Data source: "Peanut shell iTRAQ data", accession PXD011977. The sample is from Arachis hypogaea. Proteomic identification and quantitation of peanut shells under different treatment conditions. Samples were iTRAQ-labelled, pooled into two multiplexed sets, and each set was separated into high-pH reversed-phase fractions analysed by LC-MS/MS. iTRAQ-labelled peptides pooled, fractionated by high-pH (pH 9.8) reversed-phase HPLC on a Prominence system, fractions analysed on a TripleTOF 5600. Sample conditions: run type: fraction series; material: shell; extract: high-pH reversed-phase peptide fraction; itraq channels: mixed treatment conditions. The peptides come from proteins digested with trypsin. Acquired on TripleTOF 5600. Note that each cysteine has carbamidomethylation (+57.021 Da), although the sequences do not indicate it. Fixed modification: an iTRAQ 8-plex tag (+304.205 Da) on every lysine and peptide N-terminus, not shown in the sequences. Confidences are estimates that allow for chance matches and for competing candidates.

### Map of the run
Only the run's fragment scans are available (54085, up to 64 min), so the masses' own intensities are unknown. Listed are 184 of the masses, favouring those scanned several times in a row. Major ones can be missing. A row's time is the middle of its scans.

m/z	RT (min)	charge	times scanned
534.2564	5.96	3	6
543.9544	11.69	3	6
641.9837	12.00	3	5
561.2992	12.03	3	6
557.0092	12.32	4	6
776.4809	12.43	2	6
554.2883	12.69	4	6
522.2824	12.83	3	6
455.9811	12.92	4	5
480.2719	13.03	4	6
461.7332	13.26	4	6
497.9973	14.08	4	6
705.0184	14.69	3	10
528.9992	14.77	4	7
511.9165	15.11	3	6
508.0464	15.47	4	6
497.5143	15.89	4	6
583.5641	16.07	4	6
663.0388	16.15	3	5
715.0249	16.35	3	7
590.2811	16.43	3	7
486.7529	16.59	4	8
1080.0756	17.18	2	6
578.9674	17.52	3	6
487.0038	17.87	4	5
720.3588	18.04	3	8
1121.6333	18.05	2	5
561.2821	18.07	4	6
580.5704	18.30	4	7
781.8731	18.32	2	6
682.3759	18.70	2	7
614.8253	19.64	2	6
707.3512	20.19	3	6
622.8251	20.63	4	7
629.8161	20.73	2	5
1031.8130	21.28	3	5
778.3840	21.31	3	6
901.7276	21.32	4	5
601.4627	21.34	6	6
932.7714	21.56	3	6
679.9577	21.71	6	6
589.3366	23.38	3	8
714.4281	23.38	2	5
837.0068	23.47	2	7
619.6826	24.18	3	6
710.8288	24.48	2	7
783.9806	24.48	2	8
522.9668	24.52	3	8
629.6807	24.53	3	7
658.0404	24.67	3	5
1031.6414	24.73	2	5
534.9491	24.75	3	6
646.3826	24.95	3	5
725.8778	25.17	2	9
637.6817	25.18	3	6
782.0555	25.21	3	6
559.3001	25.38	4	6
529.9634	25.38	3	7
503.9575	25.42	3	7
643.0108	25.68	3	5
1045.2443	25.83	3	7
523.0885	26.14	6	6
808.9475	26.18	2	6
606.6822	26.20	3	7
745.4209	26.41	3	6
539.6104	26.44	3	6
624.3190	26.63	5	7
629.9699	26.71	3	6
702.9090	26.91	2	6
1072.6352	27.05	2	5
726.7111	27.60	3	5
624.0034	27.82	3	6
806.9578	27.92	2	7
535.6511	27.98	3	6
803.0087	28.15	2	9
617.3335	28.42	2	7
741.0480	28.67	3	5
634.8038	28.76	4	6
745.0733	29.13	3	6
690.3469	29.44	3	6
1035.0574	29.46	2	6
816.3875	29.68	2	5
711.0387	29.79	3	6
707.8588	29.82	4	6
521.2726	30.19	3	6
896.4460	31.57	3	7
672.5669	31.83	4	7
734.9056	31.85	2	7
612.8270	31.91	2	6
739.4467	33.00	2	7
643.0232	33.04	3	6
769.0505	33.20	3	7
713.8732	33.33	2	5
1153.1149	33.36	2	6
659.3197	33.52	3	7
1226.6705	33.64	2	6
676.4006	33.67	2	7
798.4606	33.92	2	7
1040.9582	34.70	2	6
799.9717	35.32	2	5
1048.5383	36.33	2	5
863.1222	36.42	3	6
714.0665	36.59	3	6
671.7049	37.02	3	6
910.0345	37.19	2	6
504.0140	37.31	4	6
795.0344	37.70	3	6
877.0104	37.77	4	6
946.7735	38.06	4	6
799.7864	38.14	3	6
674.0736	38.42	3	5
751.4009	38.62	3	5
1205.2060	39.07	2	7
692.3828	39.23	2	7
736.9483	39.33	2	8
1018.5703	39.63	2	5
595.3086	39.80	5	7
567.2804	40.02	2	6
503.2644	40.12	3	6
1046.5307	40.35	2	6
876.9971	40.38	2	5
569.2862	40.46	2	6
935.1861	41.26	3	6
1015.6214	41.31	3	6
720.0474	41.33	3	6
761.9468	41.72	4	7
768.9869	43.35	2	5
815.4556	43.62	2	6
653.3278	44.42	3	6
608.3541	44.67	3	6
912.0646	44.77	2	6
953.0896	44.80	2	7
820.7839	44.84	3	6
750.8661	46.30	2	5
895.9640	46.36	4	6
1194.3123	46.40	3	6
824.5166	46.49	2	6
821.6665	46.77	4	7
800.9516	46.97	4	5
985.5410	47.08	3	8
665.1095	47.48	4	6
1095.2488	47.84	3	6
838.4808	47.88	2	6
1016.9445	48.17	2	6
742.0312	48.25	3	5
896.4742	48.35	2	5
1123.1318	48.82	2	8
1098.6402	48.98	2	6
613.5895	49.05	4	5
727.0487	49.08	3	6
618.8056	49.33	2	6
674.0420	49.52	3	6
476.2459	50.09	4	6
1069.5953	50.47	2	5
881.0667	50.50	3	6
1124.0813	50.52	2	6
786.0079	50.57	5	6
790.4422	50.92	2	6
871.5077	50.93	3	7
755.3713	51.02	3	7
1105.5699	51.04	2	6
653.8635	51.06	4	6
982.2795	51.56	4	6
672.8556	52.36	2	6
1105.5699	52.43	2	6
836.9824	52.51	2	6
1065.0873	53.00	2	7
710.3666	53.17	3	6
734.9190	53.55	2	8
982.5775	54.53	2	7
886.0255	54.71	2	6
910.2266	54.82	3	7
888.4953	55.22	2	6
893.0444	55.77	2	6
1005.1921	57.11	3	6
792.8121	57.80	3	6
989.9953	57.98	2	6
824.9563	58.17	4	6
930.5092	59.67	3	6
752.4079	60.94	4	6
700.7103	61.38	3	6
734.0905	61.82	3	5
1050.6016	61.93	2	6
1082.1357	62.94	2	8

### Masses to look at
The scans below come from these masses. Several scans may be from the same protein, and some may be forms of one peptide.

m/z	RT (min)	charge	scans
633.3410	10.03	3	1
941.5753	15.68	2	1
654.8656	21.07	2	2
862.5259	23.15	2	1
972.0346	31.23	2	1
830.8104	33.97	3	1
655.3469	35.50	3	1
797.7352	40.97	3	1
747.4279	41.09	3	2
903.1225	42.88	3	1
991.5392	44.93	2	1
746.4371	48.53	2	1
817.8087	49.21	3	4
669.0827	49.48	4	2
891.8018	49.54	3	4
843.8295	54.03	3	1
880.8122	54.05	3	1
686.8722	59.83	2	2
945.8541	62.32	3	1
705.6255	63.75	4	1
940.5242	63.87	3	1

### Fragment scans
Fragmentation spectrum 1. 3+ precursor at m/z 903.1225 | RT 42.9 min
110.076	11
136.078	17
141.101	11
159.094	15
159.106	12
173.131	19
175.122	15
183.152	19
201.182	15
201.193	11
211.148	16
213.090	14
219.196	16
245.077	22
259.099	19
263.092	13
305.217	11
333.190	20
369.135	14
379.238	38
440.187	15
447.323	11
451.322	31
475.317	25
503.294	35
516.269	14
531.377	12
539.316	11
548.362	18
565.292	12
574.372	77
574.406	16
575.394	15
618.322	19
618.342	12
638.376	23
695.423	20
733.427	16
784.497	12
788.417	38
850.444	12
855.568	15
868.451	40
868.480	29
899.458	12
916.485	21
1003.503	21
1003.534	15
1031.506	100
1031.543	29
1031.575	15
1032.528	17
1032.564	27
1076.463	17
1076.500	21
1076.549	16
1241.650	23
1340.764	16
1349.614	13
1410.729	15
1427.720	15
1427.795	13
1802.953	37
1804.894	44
Interpretation: GLVPLAGSNDESWCQGLDGLASR isolated at M+1 (55%); GLVPLAGSN(+0.98)DESWCQGLDGLASR (30%)
A deamidated peptide is hard to tell from a heavier isotope of the unmodified one.
Labelled peaks, taking the likeliest candidate: 159.094 (imm(W)), 175.122 (y1), 333.190 (y3), 447.323 (a2), 475.317 (b2), 503.294 (y5), 618.322 (y6), 788.417 (y8), 855.568 (b6), 899.458 (y9-NH3), 916.485 (y9), 1076.500 (y10), 1349.614 (y12), 1427.720 (b12-NH3)

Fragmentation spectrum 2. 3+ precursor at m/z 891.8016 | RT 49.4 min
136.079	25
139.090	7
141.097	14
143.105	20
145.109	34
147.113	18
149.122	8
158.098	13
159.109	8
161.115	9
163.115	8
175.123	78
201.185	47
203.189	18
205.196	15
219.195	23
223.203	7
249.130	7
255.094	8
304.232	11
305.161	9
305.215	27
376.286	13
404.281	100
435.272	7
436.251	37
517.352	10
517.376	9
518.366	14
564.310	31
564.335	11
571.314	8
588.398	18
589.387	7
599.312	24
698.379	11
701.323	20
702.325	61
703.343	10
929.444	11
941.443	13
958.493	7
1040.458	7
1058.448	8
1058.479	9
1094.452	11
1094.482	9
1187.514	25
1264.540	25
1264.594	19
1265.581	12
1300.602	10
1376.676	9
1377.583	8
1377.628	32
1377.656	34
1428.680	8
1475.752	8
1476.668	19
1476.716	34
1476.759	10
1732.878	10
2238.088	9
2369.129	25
Interpretation: MYVQDKIEEYSDEIFR (99%)
Labelled peaks: 305.161 (y2-NH3), 435.272 (y3), 436.251 (b1), 564.310 (y4), 571.314 (a2), 599.312 (b2), 698.379 (b3), 929.444 (y7), 1040.458 (y8-H2O), 1058.479 (y8), 1187.514 (y9), 1300.602 (y10), 1732.878 (y11), 2238.088 (y15)

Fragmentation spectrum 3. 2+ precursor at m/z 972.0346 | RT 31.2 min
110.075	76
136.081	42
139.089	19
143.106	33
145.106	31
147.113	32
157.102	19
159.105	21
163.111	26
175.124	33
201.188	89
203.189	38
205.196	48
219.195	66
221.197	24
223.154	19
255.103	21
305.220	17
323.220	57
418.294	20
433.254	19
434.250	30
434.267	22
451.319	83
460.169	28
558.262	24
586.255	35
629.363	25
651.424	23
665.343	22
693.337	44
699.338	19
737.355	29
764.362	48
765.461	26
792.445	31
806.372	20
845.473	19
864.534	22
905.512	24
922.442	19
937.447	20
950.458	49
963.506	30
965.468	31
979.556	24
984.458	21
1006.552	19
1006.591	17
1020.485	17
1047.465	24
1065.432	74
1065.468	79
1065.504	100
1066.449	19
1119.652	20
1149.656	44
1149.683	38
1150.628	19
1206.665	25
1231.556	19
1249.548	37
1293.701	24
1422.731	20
Interpretation: ESESSITLYQVLNR (90%)
Labelled peaks: 434.250 (b1), 629.363 (y5), 737.355 (b4), 806.372 (b5-H2O), 905.512 (y7), 963.506 (p-NH3++), 1006.552 (y8), 1020.485 (b7-H2O), 1119.652 (y9), 1206.665 (y10), 1293.701 (y11), 1422.731 (y12)

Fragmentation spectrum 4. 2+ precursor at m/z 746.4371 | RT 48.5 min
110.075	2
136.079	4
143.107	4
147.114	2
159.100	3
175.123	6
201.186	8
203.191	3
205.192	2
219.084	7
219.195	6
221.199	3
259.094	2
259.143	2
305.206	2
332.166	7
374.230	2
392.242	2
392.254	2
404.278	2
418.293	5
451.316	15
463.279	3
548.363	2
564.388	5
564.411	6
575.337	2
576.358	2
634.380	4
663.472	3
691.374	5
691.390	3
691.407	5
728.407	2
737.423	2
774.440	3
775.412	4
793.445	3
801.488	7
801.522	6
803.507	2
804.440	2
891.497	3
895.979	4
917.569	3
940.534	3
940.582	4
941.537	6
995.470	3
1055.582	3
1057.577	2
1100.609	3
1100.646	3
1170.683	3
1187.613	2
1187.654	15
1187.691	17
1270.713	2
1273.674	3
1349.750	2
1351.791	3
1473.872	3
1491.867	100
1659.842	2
Interpretation: SALDLLLWTR (60%)
Labelled peaks: 259.143 (y2-NH3), 392.242 (b1), 463.279 (b2), 548.363 (a3), 575.337 (y4), 576.358 (b3), 691.390 (b4), 801.488 (y6), 917.569 (b6), 1100.646 (y9), 1491.867 (p)

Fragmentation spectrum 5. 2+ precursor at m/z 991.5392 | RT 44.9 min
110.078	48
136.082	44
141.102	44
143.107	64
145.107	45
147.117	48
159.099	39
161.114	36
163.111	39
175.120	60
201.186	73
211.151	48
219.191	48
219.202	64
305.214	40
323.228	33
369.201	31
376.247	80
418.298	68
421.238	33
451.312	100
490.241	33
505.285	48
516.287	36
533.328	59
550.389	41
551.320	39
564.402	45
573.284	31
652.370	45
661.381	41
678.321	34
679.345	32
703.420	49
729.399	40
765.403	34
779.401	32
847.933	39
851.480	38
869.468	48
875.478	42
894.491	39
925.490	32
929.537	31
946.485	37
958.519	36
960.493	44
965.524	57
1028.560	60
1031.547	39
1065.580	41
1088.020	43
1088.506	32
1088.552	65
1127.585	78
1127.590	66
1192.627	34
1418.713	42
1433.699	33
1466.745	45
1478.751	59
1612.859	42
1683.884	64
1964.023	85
Interpretation: AEFIEALSTAENQVR (99%)
Labelled peaks: 175.120 (y1), 305.214 (cleaved tag), 376.247 (b1), 505.285 (b2), 516.287 (y4), 652.370 (b3), 894.491 (b5), 965.524 (b6), 1088.552 (y10), 1466.745 (b11)

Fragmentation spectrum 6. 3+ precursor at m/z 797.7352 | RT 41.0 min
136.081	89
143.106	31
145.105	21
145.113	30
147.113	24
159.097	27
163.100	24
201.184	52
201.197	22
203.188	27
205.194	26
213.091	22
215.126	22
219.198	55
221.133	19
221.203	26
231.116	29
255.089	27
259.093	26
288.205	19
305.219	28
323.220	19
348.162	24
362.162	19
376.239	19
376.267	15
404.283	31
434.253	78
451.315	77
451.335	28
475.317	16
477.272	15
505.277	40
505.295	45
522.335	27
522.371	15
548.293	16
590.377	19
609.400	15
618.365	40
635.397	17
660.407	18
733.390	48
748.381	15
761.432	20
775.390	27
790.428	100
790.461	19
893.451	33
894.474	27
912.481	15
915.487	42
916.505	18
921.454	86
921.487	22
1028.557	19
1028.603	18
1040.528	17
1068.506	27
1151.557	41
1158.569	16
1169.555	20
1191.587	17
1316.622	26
Interpretation: EALDGMFTFYDSTSAK (95%)
Labelled peaks: 434.253 (b1), 451.315 (y1), 505.295 (b2), 590.377 (a3), 618.365 (b3), 733.390 (b4), 790.428 (b5), 894.474 (y6-H2O), 912.481 (y6), 921.454 (b6), 1040.528 (a7), 1068.506 (b7), 1151.557 (b8-H2O), 1169.555 (b8), 1316.622 (b9)

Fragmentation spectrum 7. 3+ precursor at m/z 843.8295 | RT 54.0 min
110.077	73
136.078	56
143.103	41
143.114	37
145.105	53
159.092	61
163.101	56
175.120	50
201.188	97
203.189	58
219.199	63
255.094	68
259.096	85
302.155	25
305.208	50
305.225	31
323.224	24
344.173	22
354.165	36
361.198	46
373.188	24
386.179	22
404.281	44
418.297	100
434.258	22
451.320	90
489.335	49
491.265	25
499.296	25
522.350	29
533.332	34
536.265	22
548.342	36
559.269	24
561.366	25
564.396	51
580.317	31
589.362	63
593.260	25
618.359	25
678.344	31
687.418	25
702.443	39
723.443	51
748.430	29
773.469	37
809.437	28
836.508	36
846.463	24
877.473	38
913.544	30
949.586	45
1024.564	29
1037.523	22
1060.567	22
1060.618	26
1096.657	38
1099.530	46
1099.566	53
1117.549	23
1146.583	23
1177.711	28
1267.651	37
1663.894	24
Interpretation: LAYAILFPEPSTSASLLK (90%)
Labelled peaks: 136.078 (imm(Y)), 418.297 (b1), 451.320 (y1), 489.335 (b2), 564.396 (y2), 723.443 (b4), 836.508 (b5), 949.586 (b6), 1096.657 (b7)

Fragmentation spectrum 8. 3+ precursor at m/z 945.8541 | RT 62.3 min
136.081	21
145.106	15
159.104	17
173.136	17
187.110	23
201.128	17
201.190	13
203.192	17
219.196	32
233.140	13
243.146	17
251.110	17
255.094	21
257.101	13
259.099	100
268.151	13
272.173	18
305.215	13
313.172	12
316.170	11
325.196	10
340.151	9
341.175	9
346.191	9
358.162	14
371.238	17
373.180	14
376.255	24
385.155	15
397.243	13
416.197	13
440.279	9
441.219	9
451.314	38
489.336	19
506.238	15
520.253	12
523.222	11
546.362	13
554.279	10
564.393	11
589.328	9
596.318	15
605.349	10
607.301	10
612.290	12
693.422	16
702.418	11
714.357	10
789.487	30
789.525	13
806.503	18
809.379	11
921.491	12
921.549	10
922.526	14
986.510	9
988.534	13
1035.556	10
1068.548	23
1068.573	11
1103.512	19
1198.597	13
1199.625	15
Interpretation: AIGFIDM(+15.99)MIDYSIANAPLQK (90%); AIGFIDMM(+15.99)IDYSIANAPLQK (10%)
The peaks do not settle the modification site.
Labelled peaks, taking the likeliest candidate: 305.215 (cleaved tag), 376.255 (b1), 451.314 (y1), 489.336 (b2), 546.362 (b3), 693.422 (b4), 789.525 (y4), 806.503 (b5), 921.549 (b6), 1068.573 (b7), 1199.625 (b8)

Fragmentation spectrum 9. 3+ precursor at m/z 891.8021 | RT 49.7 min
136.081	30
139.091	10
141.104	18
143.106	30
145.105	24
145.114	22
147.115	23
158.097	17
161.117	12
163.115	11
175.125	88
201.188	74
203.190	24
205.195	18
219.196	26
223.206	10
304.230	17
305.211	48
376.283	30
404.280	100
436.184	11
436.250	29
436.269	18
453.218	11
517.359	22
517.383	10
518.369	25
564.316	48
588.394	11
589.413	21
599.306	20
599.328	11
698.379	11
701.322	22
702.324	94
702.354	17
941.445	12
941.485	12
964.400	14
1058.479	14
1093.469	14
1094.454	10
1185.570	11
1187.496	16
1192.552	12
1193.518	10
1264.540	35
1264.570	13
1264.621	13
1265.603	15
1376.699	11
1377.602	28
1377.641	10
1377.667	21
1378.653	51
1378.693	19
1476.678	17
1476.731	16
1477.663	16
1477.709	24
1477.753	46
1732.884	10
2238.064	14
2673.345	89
Same precursor as scan 2 and at about the same time. Shared peaks include scan 2's b1, b2, b3, y4, y8, y9 and y11.
Interpretation: MYVQDKIEEYSDEIFR (90%)
Labelled peaks: 305.211 (cleaved tag), 436.250 (b1), 564.316 (y4), 599.306 (b2), 698.379 (b3), 941.485 (b5), 1058.479 (y8), 1187.496 (y9), 1732.884 (y11), 2673.345 (p)

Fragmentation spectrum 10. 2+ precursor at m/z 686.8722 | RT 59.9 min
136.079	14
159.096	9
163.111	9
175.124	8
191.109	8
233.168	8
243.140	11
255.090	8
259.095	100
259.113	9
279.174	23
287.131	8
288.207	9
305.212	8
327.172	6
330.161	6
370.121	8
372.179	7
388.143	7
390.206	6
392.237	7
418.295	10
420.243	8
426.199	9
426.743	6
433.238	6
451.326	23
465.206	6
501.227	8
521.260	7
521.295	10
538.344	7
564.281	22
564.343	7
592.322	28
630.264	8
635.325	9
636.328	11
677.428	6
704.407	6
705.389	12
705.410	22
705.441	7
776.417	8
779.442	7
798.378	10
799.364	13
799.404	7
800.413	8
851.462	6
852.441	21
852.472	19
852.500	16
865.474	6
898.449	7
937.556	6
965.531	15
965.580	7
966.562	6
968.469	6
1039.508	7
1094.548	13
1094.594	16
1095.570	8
Interpretation: SEALFLEFI (98%)
Labelled peaks: 279.174 (y2), 305.212 (cleaved tag), 390.206 (y3-H2O), 392.237 (b1), 521.295 (b2), 592.322 (b3), 705.410 (b4), 852.472 (b5), 852.500 (y7), 1094.594 (b7)

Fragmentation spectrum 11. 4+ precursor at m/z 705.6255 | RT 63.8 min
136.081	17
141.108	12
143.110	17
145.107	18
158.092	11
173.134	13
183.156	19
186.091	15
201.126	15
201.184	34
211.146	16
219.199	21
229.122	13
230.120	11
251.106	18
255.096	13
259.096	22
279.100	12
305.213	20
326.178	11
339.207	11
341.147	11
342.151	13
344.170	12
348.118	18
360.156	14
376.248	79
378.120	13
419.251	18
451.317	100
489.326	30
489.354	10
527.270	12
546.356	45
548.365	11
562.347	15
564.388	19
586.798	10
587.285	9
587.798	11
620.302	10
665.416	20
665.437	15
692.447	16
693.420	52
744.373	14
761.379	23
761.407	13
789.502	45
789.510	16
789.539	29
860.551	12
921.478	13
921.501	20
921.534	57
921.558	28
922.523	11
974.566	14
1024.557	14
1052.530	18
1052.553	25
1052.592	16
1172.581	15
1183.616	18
Relative to scan 8, the neutral mass is about 16.07 Da lighter. Recurring here: that scan's b1, b2, b3, b4, b6, y1 and y4.
Interpretation: AIGFIDMMIDYSIANAPLQK (99%)
Labelled peaks: 305.213 (cleaved tag), 360.156 (int. IDM), 376.248 (b1), 451.317 (y1), 489.326 (b2), 546.356 (b3), 562.347 (y2-NH3), 693.420 (b4), 789.510 (y4), 860.551 (y5), 921.534 (b6), 1183.616 (b8)

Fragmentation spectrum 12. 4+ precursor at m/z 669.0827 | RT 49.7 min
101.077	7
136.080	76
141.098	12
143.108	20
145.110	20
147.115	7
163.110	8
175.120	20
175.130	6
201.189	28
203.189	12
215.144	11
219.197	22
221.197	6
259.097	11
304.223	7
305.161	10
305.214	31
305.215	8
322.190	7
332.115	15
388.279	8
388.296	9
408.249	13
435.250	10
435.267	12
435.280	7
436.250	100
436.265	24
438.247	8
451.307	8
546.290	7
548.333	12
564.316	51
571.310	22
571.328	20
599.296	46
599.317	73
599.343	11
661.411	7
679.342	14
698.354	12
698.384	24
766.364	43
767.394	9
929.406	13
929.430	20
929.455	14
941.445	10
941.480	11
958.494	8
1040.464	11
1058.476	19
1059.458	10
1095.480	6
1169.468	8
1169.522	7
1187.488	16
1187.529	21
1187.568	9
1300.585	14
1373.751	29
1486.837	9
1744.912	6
The same neutral mass as scan 2, in a different charge state and at about the same time. Shared peaks include that scan's b2, b3, y3, y4, y7, y8, y9 and y10.
Interpretation: MYVQDKIEEYSDEIFR (99%)
Labelled peaks: 175.120 (y1), 305.161 (y2-NH3), 305.214 (cleaved tag), 322.190 (y2), 435.267 (y3), 436.250 (b1), 548.333 (int. DK), 564.316 (y4), 571.328 (a2), 599.317 (b2), 679.342 (y5), 698.384 (b3), 766.364 (y6), 929.430 (y7), 941.480 (b5), 1040.464 (y8-H2O), 1058.476 (y8), 1169.522 (y9-H2O), 1187.529 (y9), 1300.585 (y10), 1373.751 (b6), 1486.837 (b7), 1744.912 (b9)

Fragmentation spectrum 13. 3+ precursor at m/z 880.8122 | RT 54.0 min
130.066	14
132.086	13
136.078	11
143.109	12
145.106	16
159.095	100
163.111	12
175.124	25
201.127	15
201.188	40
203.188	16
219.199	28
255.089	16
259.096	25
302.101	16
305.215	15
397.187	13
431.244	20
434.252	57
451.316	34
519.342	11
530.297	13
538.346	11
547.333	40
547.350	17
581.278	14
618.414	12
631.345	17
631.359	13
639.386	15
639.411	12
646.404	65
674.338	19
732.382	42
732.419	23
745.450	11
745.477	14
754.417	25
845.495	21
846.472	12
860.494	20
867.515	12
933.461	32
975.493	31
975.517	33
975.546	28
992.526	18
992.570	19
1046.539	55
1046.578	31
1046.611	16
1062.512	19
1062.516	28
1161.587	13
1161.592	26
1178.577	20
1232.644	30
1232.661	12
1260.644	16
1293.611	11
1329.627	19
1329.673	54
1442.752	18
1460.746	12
Interpretation: RPEMDEVVSLLEAIDTSK (99%)
Labelled peaks: 434.252 (y5++), 451.316 (y1), 538.346 (y2), 639.386 (y3), 674.338 (b9++), 754.417 (y4), 845.495 (y13-H2O++), 867.515 (y5), 933.461 (b5), 992.526 (b15-H2O++), 1062.516 (b6), 1161.587 (b7), 1232.644 (a8), 1260.644 (b8), 1329.673 (b9-H2O), 1442.752 (b10-H2O), 1460.746 (b10)

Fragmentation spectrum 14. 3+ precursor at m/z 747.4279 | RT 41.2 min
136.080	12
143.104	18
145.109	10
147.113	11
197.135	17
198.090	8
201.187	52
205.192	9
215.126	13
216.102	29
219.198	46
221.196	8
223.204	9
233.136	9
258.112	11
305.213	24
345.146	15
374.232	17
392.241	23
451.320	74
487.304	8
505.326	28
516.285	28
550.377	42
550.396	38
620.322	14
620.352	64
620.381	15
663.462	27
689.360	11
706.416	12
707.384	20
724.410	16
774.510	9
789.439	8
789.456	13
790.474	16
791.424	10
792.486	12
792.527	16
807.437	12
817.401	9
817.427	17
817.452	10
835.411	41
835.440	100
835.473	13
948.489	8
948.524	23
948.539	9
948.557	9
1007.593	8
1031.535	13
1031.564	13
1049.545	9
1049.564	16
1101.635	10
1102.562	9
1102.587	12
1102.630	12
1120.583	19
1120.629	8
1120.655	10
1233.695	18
Interpretation: SLDSQITALSQEIVK (99%)
Labelled peaks: 305.213 (cleaved tag), 392.241 (b1), 451.320 (y1), 505.326 (b2), 550.396 (y2), 620.352 (b3), 663.462 (y3), 689.360 (b4-H2O), 707.384 (b4), 774.510 (y4-H2O), 792.527 (y4), 817.427 (b5-H2O), 835.440 (b5), 948.524 (b6), 1007.593 (y6), 1031.564 (b7-H2O), 1049.564 (b7), 1102.587 (b8-H2O), 1120.629 (b8), 1233.695 (b9)

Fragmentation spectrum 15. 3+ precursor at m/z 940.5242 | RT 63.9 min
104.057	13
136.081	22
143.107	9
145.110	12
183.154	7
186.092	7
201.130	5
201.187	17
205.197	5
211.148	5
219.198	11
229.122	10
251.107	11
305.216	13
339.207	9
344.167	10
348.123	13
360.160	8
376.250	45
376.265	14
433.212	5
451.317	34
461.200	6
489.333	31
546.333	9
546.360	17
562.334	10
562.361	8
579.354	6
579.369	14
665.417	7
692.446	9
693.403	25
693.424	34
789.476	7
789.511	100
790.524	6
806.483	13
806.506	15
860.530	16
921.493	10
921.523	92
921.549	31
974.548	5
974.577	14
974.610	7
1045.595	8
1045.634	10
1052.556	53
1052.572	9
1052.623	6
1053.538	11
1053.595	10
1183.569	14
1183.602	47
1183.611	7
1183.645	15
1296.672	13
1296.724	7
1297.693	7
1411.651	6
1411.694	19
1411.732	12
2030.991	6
The same neutral mass as scan 11, at another charge and at about the same time. Recurring here: that scan's b1, b2, b3, b4, b6, b8, y1 and y4.
Interpretation: AIGFIDMMIDYSIANAPLQK (99%)
Labelled peaks: 360.160 (int. IDM), 376.250 (b1), 451.317 (y1), 489.333 (b2), 546.360 (b3), 562.361 (y2-NH3), 579.369 (y2), 693.424 (b4), 789.511 (y4), 806.506 (b5), 921.523 (b6), 974.577 (y6), 1045.634 (y7), 1052.572 (b7), 1183.611 (b8), 1296.724 (b9), 1411.732 (b10), 2030.991 (b16)

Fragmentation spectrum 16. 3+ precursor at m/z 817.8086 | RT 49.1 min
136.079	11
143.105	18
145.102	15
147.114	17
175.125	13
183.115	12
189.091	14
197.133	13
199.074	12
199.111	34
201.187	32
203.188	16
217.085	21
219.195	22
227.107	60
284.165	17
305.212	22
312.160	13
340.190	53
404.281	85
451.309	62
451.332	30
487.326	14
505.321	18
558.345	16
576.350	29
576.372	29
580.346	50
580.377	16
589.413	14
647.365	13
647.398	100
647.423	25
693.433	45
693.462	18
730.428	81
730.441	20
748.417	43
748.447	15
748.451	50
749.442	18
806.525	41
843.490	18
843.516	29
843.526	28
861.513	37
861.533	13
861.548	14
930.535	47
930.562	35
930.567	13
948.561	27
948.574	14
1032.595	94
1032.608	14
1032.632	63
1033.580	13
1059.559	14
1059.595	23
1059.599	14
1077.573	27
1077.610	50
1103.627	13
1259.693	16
Interpretation: VTAATLSELSAAPELLEK (99%)
Labelled peaks: 305.212 (cleaved tag), 404.281 (b1), 487.326 (b2-H2O), 505.321 (b2), 558.345 (b3-H2O), 576.372 (b3), 647.398 (b4), 693.433 (y3), 730.441 (b5-H2O), 748.451 (b5), 806.525 (y4), 843.490 (y13-H2O++), 843.526 (b6-H2O), 861.533 (b6), 930.562 (b7-H2O), 948.561 (b7), 1032.632 (y6), 1059.599 (b8-H2O), 1077.610 (b8), 1259.693 (b10-H2O)

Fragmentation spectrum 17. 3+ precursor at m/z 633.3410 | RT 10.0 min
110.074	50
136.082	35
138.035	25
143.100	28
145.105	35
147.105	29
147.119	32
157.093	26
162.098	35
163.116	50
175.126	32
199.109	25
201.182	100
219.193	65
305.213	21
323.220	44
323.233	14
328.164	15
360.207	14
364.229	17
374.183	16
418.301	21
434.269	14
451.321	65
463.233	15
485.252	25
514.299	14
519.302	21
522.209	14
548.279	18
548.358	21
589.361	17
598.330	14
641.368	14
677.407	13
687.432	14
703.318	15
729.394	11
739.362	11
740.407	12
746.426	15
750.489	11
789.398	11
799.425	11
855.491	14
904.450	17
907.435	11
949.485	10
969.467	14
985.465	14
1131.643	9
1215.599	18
Interpretation: unassigned

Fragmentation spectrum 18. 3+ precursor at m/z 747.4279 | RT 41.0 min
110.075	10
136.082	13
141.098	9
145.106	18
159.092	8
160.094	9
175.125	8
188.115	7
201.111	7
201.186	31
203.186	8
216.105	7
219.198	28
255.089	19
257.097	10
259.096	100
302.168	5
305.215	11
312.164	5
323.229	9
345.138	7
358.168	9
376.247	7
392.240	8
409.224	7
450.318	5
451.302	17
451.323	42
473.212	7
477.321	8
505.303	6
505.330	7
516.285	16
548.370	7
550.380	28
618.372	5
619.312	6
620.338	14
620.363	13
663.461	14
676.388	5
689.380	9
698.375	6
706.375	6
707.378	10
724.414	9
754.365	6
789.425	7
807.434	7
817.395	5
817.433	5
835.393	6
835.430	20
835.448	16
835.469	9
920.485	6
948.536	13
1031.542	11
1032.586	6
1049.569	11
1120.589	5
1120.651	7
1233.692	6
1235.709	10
The same precursor as scan 14 and at about the same time. Shared peaks include scan 14's b3, b4, b5, b6, b7, b9, y1 and y3.
Interpretation: SLDSQITALSQEIVK (99%)
Labelled peaks: 345.138 (int. SQE), 392.240 (b1), 451.323 (y1), 505.330 (b2), 550.380 (y2), 620.363 (b3), 663.461 (y3), 689.380 (b4-H2O), 707.378 (b4), 817.433 (b5-H2O), 835.448 (b5), 948.536 (b6), 1031.542 (b7-H2O), 1049.569 (b7), 1120.589 (b8), 1120.651 (p++), 1233.692 (b9)

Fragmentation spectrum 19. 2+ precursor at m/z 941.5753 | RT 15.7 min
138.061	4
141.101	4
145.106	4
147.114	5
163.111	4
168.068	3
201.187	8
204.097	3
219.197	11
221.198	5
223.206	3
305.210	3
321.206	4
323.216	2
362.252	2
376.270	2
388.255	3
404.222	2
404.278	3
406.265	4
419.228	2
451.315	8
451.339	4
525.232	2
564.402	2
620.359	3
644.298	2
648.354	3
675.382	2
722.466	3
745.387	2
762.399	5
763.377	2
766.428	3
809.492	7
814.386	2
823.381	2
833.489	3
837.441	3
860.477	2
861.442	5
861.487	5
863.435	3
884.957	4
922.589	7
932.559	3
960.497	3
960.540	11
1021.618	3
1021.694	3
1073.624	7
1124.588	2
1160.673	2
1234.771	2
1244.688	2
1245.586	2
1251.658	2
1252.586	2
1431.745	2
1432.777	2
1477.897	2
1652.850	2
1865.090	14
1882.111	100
Interpretation: TGGQNVVLSTGLK (99%)
Labelled peaks: 305.210 (cleaved tag), 406.265 (b1), 451.315 (y1), 564.402 (y2), 648.354 (b4), 722.466 (y4), 745.387 (b5-NH3), 762.399 (b5), 809.492 (y5), 861.487 (b6), 922.589 (y6), 932.559 (p-H2O++), 960.540 (b7), 1073.624 (b8), 1160.673 (b9), 1234.771 (y9), 1244.688 (b10-NH3), 1882.111 (p)

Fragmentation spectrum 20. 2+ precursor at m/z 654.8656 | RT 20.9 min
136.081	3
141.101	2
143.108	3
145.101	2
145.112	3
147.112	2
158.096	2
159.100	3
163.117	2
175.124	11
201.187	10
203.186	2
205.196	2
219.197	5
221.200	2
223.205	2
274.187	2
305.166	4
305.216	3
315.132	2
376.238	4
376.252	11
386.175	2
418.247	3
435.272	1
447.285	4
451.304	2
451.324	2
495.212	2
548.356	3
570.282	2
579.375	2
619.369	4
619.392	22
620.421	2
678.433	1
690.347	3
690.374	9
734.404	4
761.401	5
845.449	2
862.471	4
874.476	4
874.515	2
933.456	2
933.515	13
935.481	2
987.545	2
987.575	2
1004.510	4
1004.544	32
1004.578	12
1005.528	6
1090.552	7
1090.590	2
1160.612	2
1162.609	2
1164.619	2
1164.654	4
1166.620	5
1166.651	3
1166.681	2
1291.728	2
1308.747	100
Interpretation: AAQDALLFR (99%)
Labelled peaks: 305.166 (y2-NH3), 315.132 (int. AQD), 376.252 (b1), 418.247 (y3-NH3), 435.272 (y3), 447.285 (b2), 548.356 (y4), 619.392 (y5), 690.374 (b4), 761.401 (b5), 845.449 (y7-NH3), 862.471 (y7), 933.515 (y8), 987.575 (b7)

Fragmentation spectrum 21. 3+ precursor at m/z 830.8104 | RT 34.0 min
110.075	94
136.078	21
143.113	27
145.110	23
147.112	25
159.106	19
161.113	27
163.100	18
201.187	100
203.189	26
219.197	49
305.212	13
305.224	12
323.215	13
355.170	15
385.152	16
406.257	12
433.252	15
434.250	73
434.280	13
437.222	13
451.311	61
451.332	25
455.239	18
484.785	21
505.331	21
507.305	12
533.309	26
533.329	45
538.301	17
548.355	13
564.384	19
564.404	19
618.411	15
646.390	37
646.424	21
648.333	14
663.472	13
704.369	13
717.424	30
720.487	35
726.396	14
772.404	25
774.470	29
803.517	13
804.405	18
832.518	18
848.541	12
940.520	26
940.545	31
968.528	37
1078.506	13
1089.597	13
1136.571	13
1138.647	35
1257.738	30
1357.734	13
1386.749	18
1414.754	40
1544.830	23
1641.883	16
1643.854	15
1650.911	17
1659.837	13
Interpretation: EVLAGGHLGFEEVQGVLK (99%)
Labelled peaks: 305.212 (cleaved tag), 406.257 (a1), 434.250 (b1), 451.311 (y1), 455.239 (int. HLGF), 484.785 (b7++), 505.331 (a2), 533.329 (b2), 564.404 (y2), 618.411 (a3), 663.472 (y3), 720.487 (y4), 772.404 (b12++), 774.470 (b5), 848.541 (y5), 940.545 (a7), 968.528 (b7), 1138.647 (b9), 1414.754 (b11)

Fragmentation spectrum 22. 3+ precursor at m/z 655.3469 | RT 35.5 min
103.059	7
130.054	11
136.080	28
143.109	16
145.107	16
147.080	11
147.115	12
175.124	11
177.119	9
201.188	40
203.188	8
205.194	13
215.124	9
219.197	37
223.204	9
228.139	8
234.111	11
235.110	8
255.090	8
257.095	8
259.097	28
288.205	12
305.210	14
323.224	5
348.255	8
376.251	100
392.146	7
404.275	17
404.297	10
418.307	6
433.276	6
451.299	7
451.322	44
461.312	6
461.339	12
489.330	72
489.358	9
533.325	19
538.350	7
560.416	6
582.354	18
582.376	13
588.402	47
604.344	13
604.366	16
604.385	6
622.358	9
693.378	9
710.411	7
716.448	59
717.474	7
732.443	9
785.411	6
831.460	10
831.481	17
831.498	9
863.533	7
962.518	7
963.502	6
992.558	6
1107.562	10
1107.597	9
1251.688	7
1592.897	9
Interpretation: AIVQFEDFQMK (99%)
Labelled peaks: 305.210 (cleaved tag), 348.255 (a1), 376.251 (b1), 392.146 (int. FED), 451.322 (y1), 461.339 (a2), 489.330 (b2), 560.416 (a3), 582.354 (y2), 588.402 (b3), 693.378 (y3-NH3), 710.411 (y3), 716.448 (b4), 863.533 (b5), 992.558 (b6), 1107.597 (b7)

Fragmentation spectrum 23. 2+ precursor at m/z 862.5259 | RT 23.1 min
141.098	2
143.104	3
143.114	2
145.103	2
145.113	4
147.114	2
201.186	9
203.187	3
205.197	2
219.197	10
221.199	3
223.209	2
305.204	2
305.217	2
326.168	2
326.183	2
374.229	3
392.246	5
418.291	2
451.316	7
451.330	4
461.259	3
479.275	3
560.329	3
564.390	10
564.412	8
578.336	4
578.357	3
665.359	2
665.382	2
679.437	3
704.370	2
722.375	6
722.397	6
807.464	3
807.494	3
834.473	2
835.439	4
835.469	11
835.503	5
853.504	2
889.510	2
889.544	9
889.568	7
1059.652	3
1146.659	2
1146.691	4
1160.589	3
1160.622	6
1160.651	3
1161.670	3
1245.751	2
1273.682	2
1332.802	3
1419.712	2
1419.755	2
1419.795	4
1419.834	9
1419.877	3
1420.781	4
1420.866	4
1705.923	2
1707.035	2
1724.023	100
Interpretation: SSVSGLPIDLK (99%)
Labelled peaks: 326.168 (int. PID), 392.246 (b1), 451.316 (y1), 461.259 (b2-H2O), 479.275 (b2), 560.329 (b3-H2O), 564.412 (y2), 578.336 (b3), 665.382 (b4), 679.437 (y3), 722.397 (b5), 835.469 (b6), 853.504 (p-H2O++), 889.568 (y5), 1059.652 (y7), 1146.691 (y8), 1160.651 (b9), 1245.751 (y9), 1332.802 (y10)

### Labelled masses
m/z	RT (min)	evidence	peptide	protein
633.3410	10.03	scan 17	no label	-
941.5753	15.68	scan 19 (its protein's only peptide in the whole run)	TGGQNVVLSTGLK	GPN-loop GTPase (A0A444WYD6) (rests on one peptide)
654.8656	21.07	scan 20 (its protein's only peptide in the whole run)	AAQDALLFR	Fructose-bisphosphate aldolase (A0A445E365) (rests on one peptide)
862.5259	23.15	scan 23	SSVSGLPIDLK	ENR1-2
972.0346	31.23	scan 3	ESESSITLYQVLNR	Uncharacterized protein (A0A444ZVY7)
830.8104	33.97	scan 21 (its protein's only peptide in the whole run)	EVLAGGHLGFEEVQGVLK	Anthranilate phosphoribosyltransferase (A0A444ZVD6) (rests on one peptide)
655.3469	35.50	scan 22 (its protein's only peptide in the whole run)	AIVQFEDFQMK	Malic enzyme (A0A445ADN6) (rests on one peptide)
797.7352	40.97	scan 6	EALDGMFTFYDSTSAK	Nicalin (A0A445AAF9)
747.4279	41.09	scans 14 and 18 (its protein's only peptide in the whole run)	SLDSQITALSQEIVK	ATP synthase subunit b (A0A445C0Y5) (rests on one peptide)
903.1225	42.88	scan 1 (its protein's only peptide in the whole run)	GLVPLAGSNDESWCQGLDGLASR isolated at M+1 (uncertain)	Fructose-bisphosphate aldolase (A0A445E365) (rests on one peptide)
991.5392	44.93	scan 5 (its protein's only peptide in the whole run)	AEFIEALSTAENQVR	Mitotic spindle checkpoint protein MAD1 (A0A445EKM5) (rests on one peptide)
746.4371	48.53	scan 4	SALDLLLWTR (uncertain)	a variant or close relative of Uncharacterized protein (A0A444ZVY7), if the peptide is right
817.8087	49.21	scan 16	VTAATLSELSAAPELLEK	Nicalin (A0A445AAF9)
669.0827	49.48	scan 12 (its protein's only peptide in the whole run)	MYVQDKIEEYSDEIFR	Ferredoxin--NADP reductase, chloroplastic (A0A444WPH6) (rests on one peptide)
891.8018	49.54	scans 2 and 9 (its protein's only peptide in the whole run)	MYVQDKIEEYSDEIFR	Ferredoxin--NADP reductase, chloroplastic (A0A444WPH6) (rests on one peptide)
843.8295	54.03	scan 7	LAYAILFPEPSTSASLLK	Uncharacterized protein (A0A444ZVY7)
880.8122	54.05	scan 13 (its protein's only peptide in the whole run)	RPEMDEVVSLLEAIDTSK	non-specific serine/threonine protein kinase (A0A444Z2L7) (rests on one peptide)
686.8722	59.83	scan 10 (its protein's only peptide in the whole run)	SEALFLEFI	UBX domain-containing protein (A0A445ADT3) (rests on one peptide)
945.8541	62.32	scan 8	AIGFIDM(+15.99)MIDYSIANAPLQK (site uncertain)	ENR1-2
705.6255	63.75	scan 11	AIGFIDMMIDYSIANAPLQK	ENR1-2
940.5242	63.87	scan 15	AIGFIDMMIDYSIANAPLQK	ENR1-2

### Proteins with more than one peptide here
- Scans 1 and 20: 2 peptides of Fructose-bisphosphate aldolase (Ahy_A03g016352, A0A445E365). These scans cover residues 154-176 and 362-370 of its 402 residues.
- Scans 3 and 7: 2 peptides of Uncharacterized protein (Ahy_B03g062943, A0A444ZVY7). These scans cover residues 38-69 of its 238 residues. Scan 4 may belong here too.
- Scans 6 and 16: 2 peptides of Nicalin (Ahy_B03g068667, A0A445AAF9). These scans cover residues 379-396 and 517-532 of its 587 residues.
- Scans 8, 11, 15 and 23: 2 peptides of Enoyl-[acyl-carrier-protein] reductase [NADH], chloroplastic (ENR1-2, D8KXZ7). These scans cover residues 79-89 and 315-334 of its 389 residues.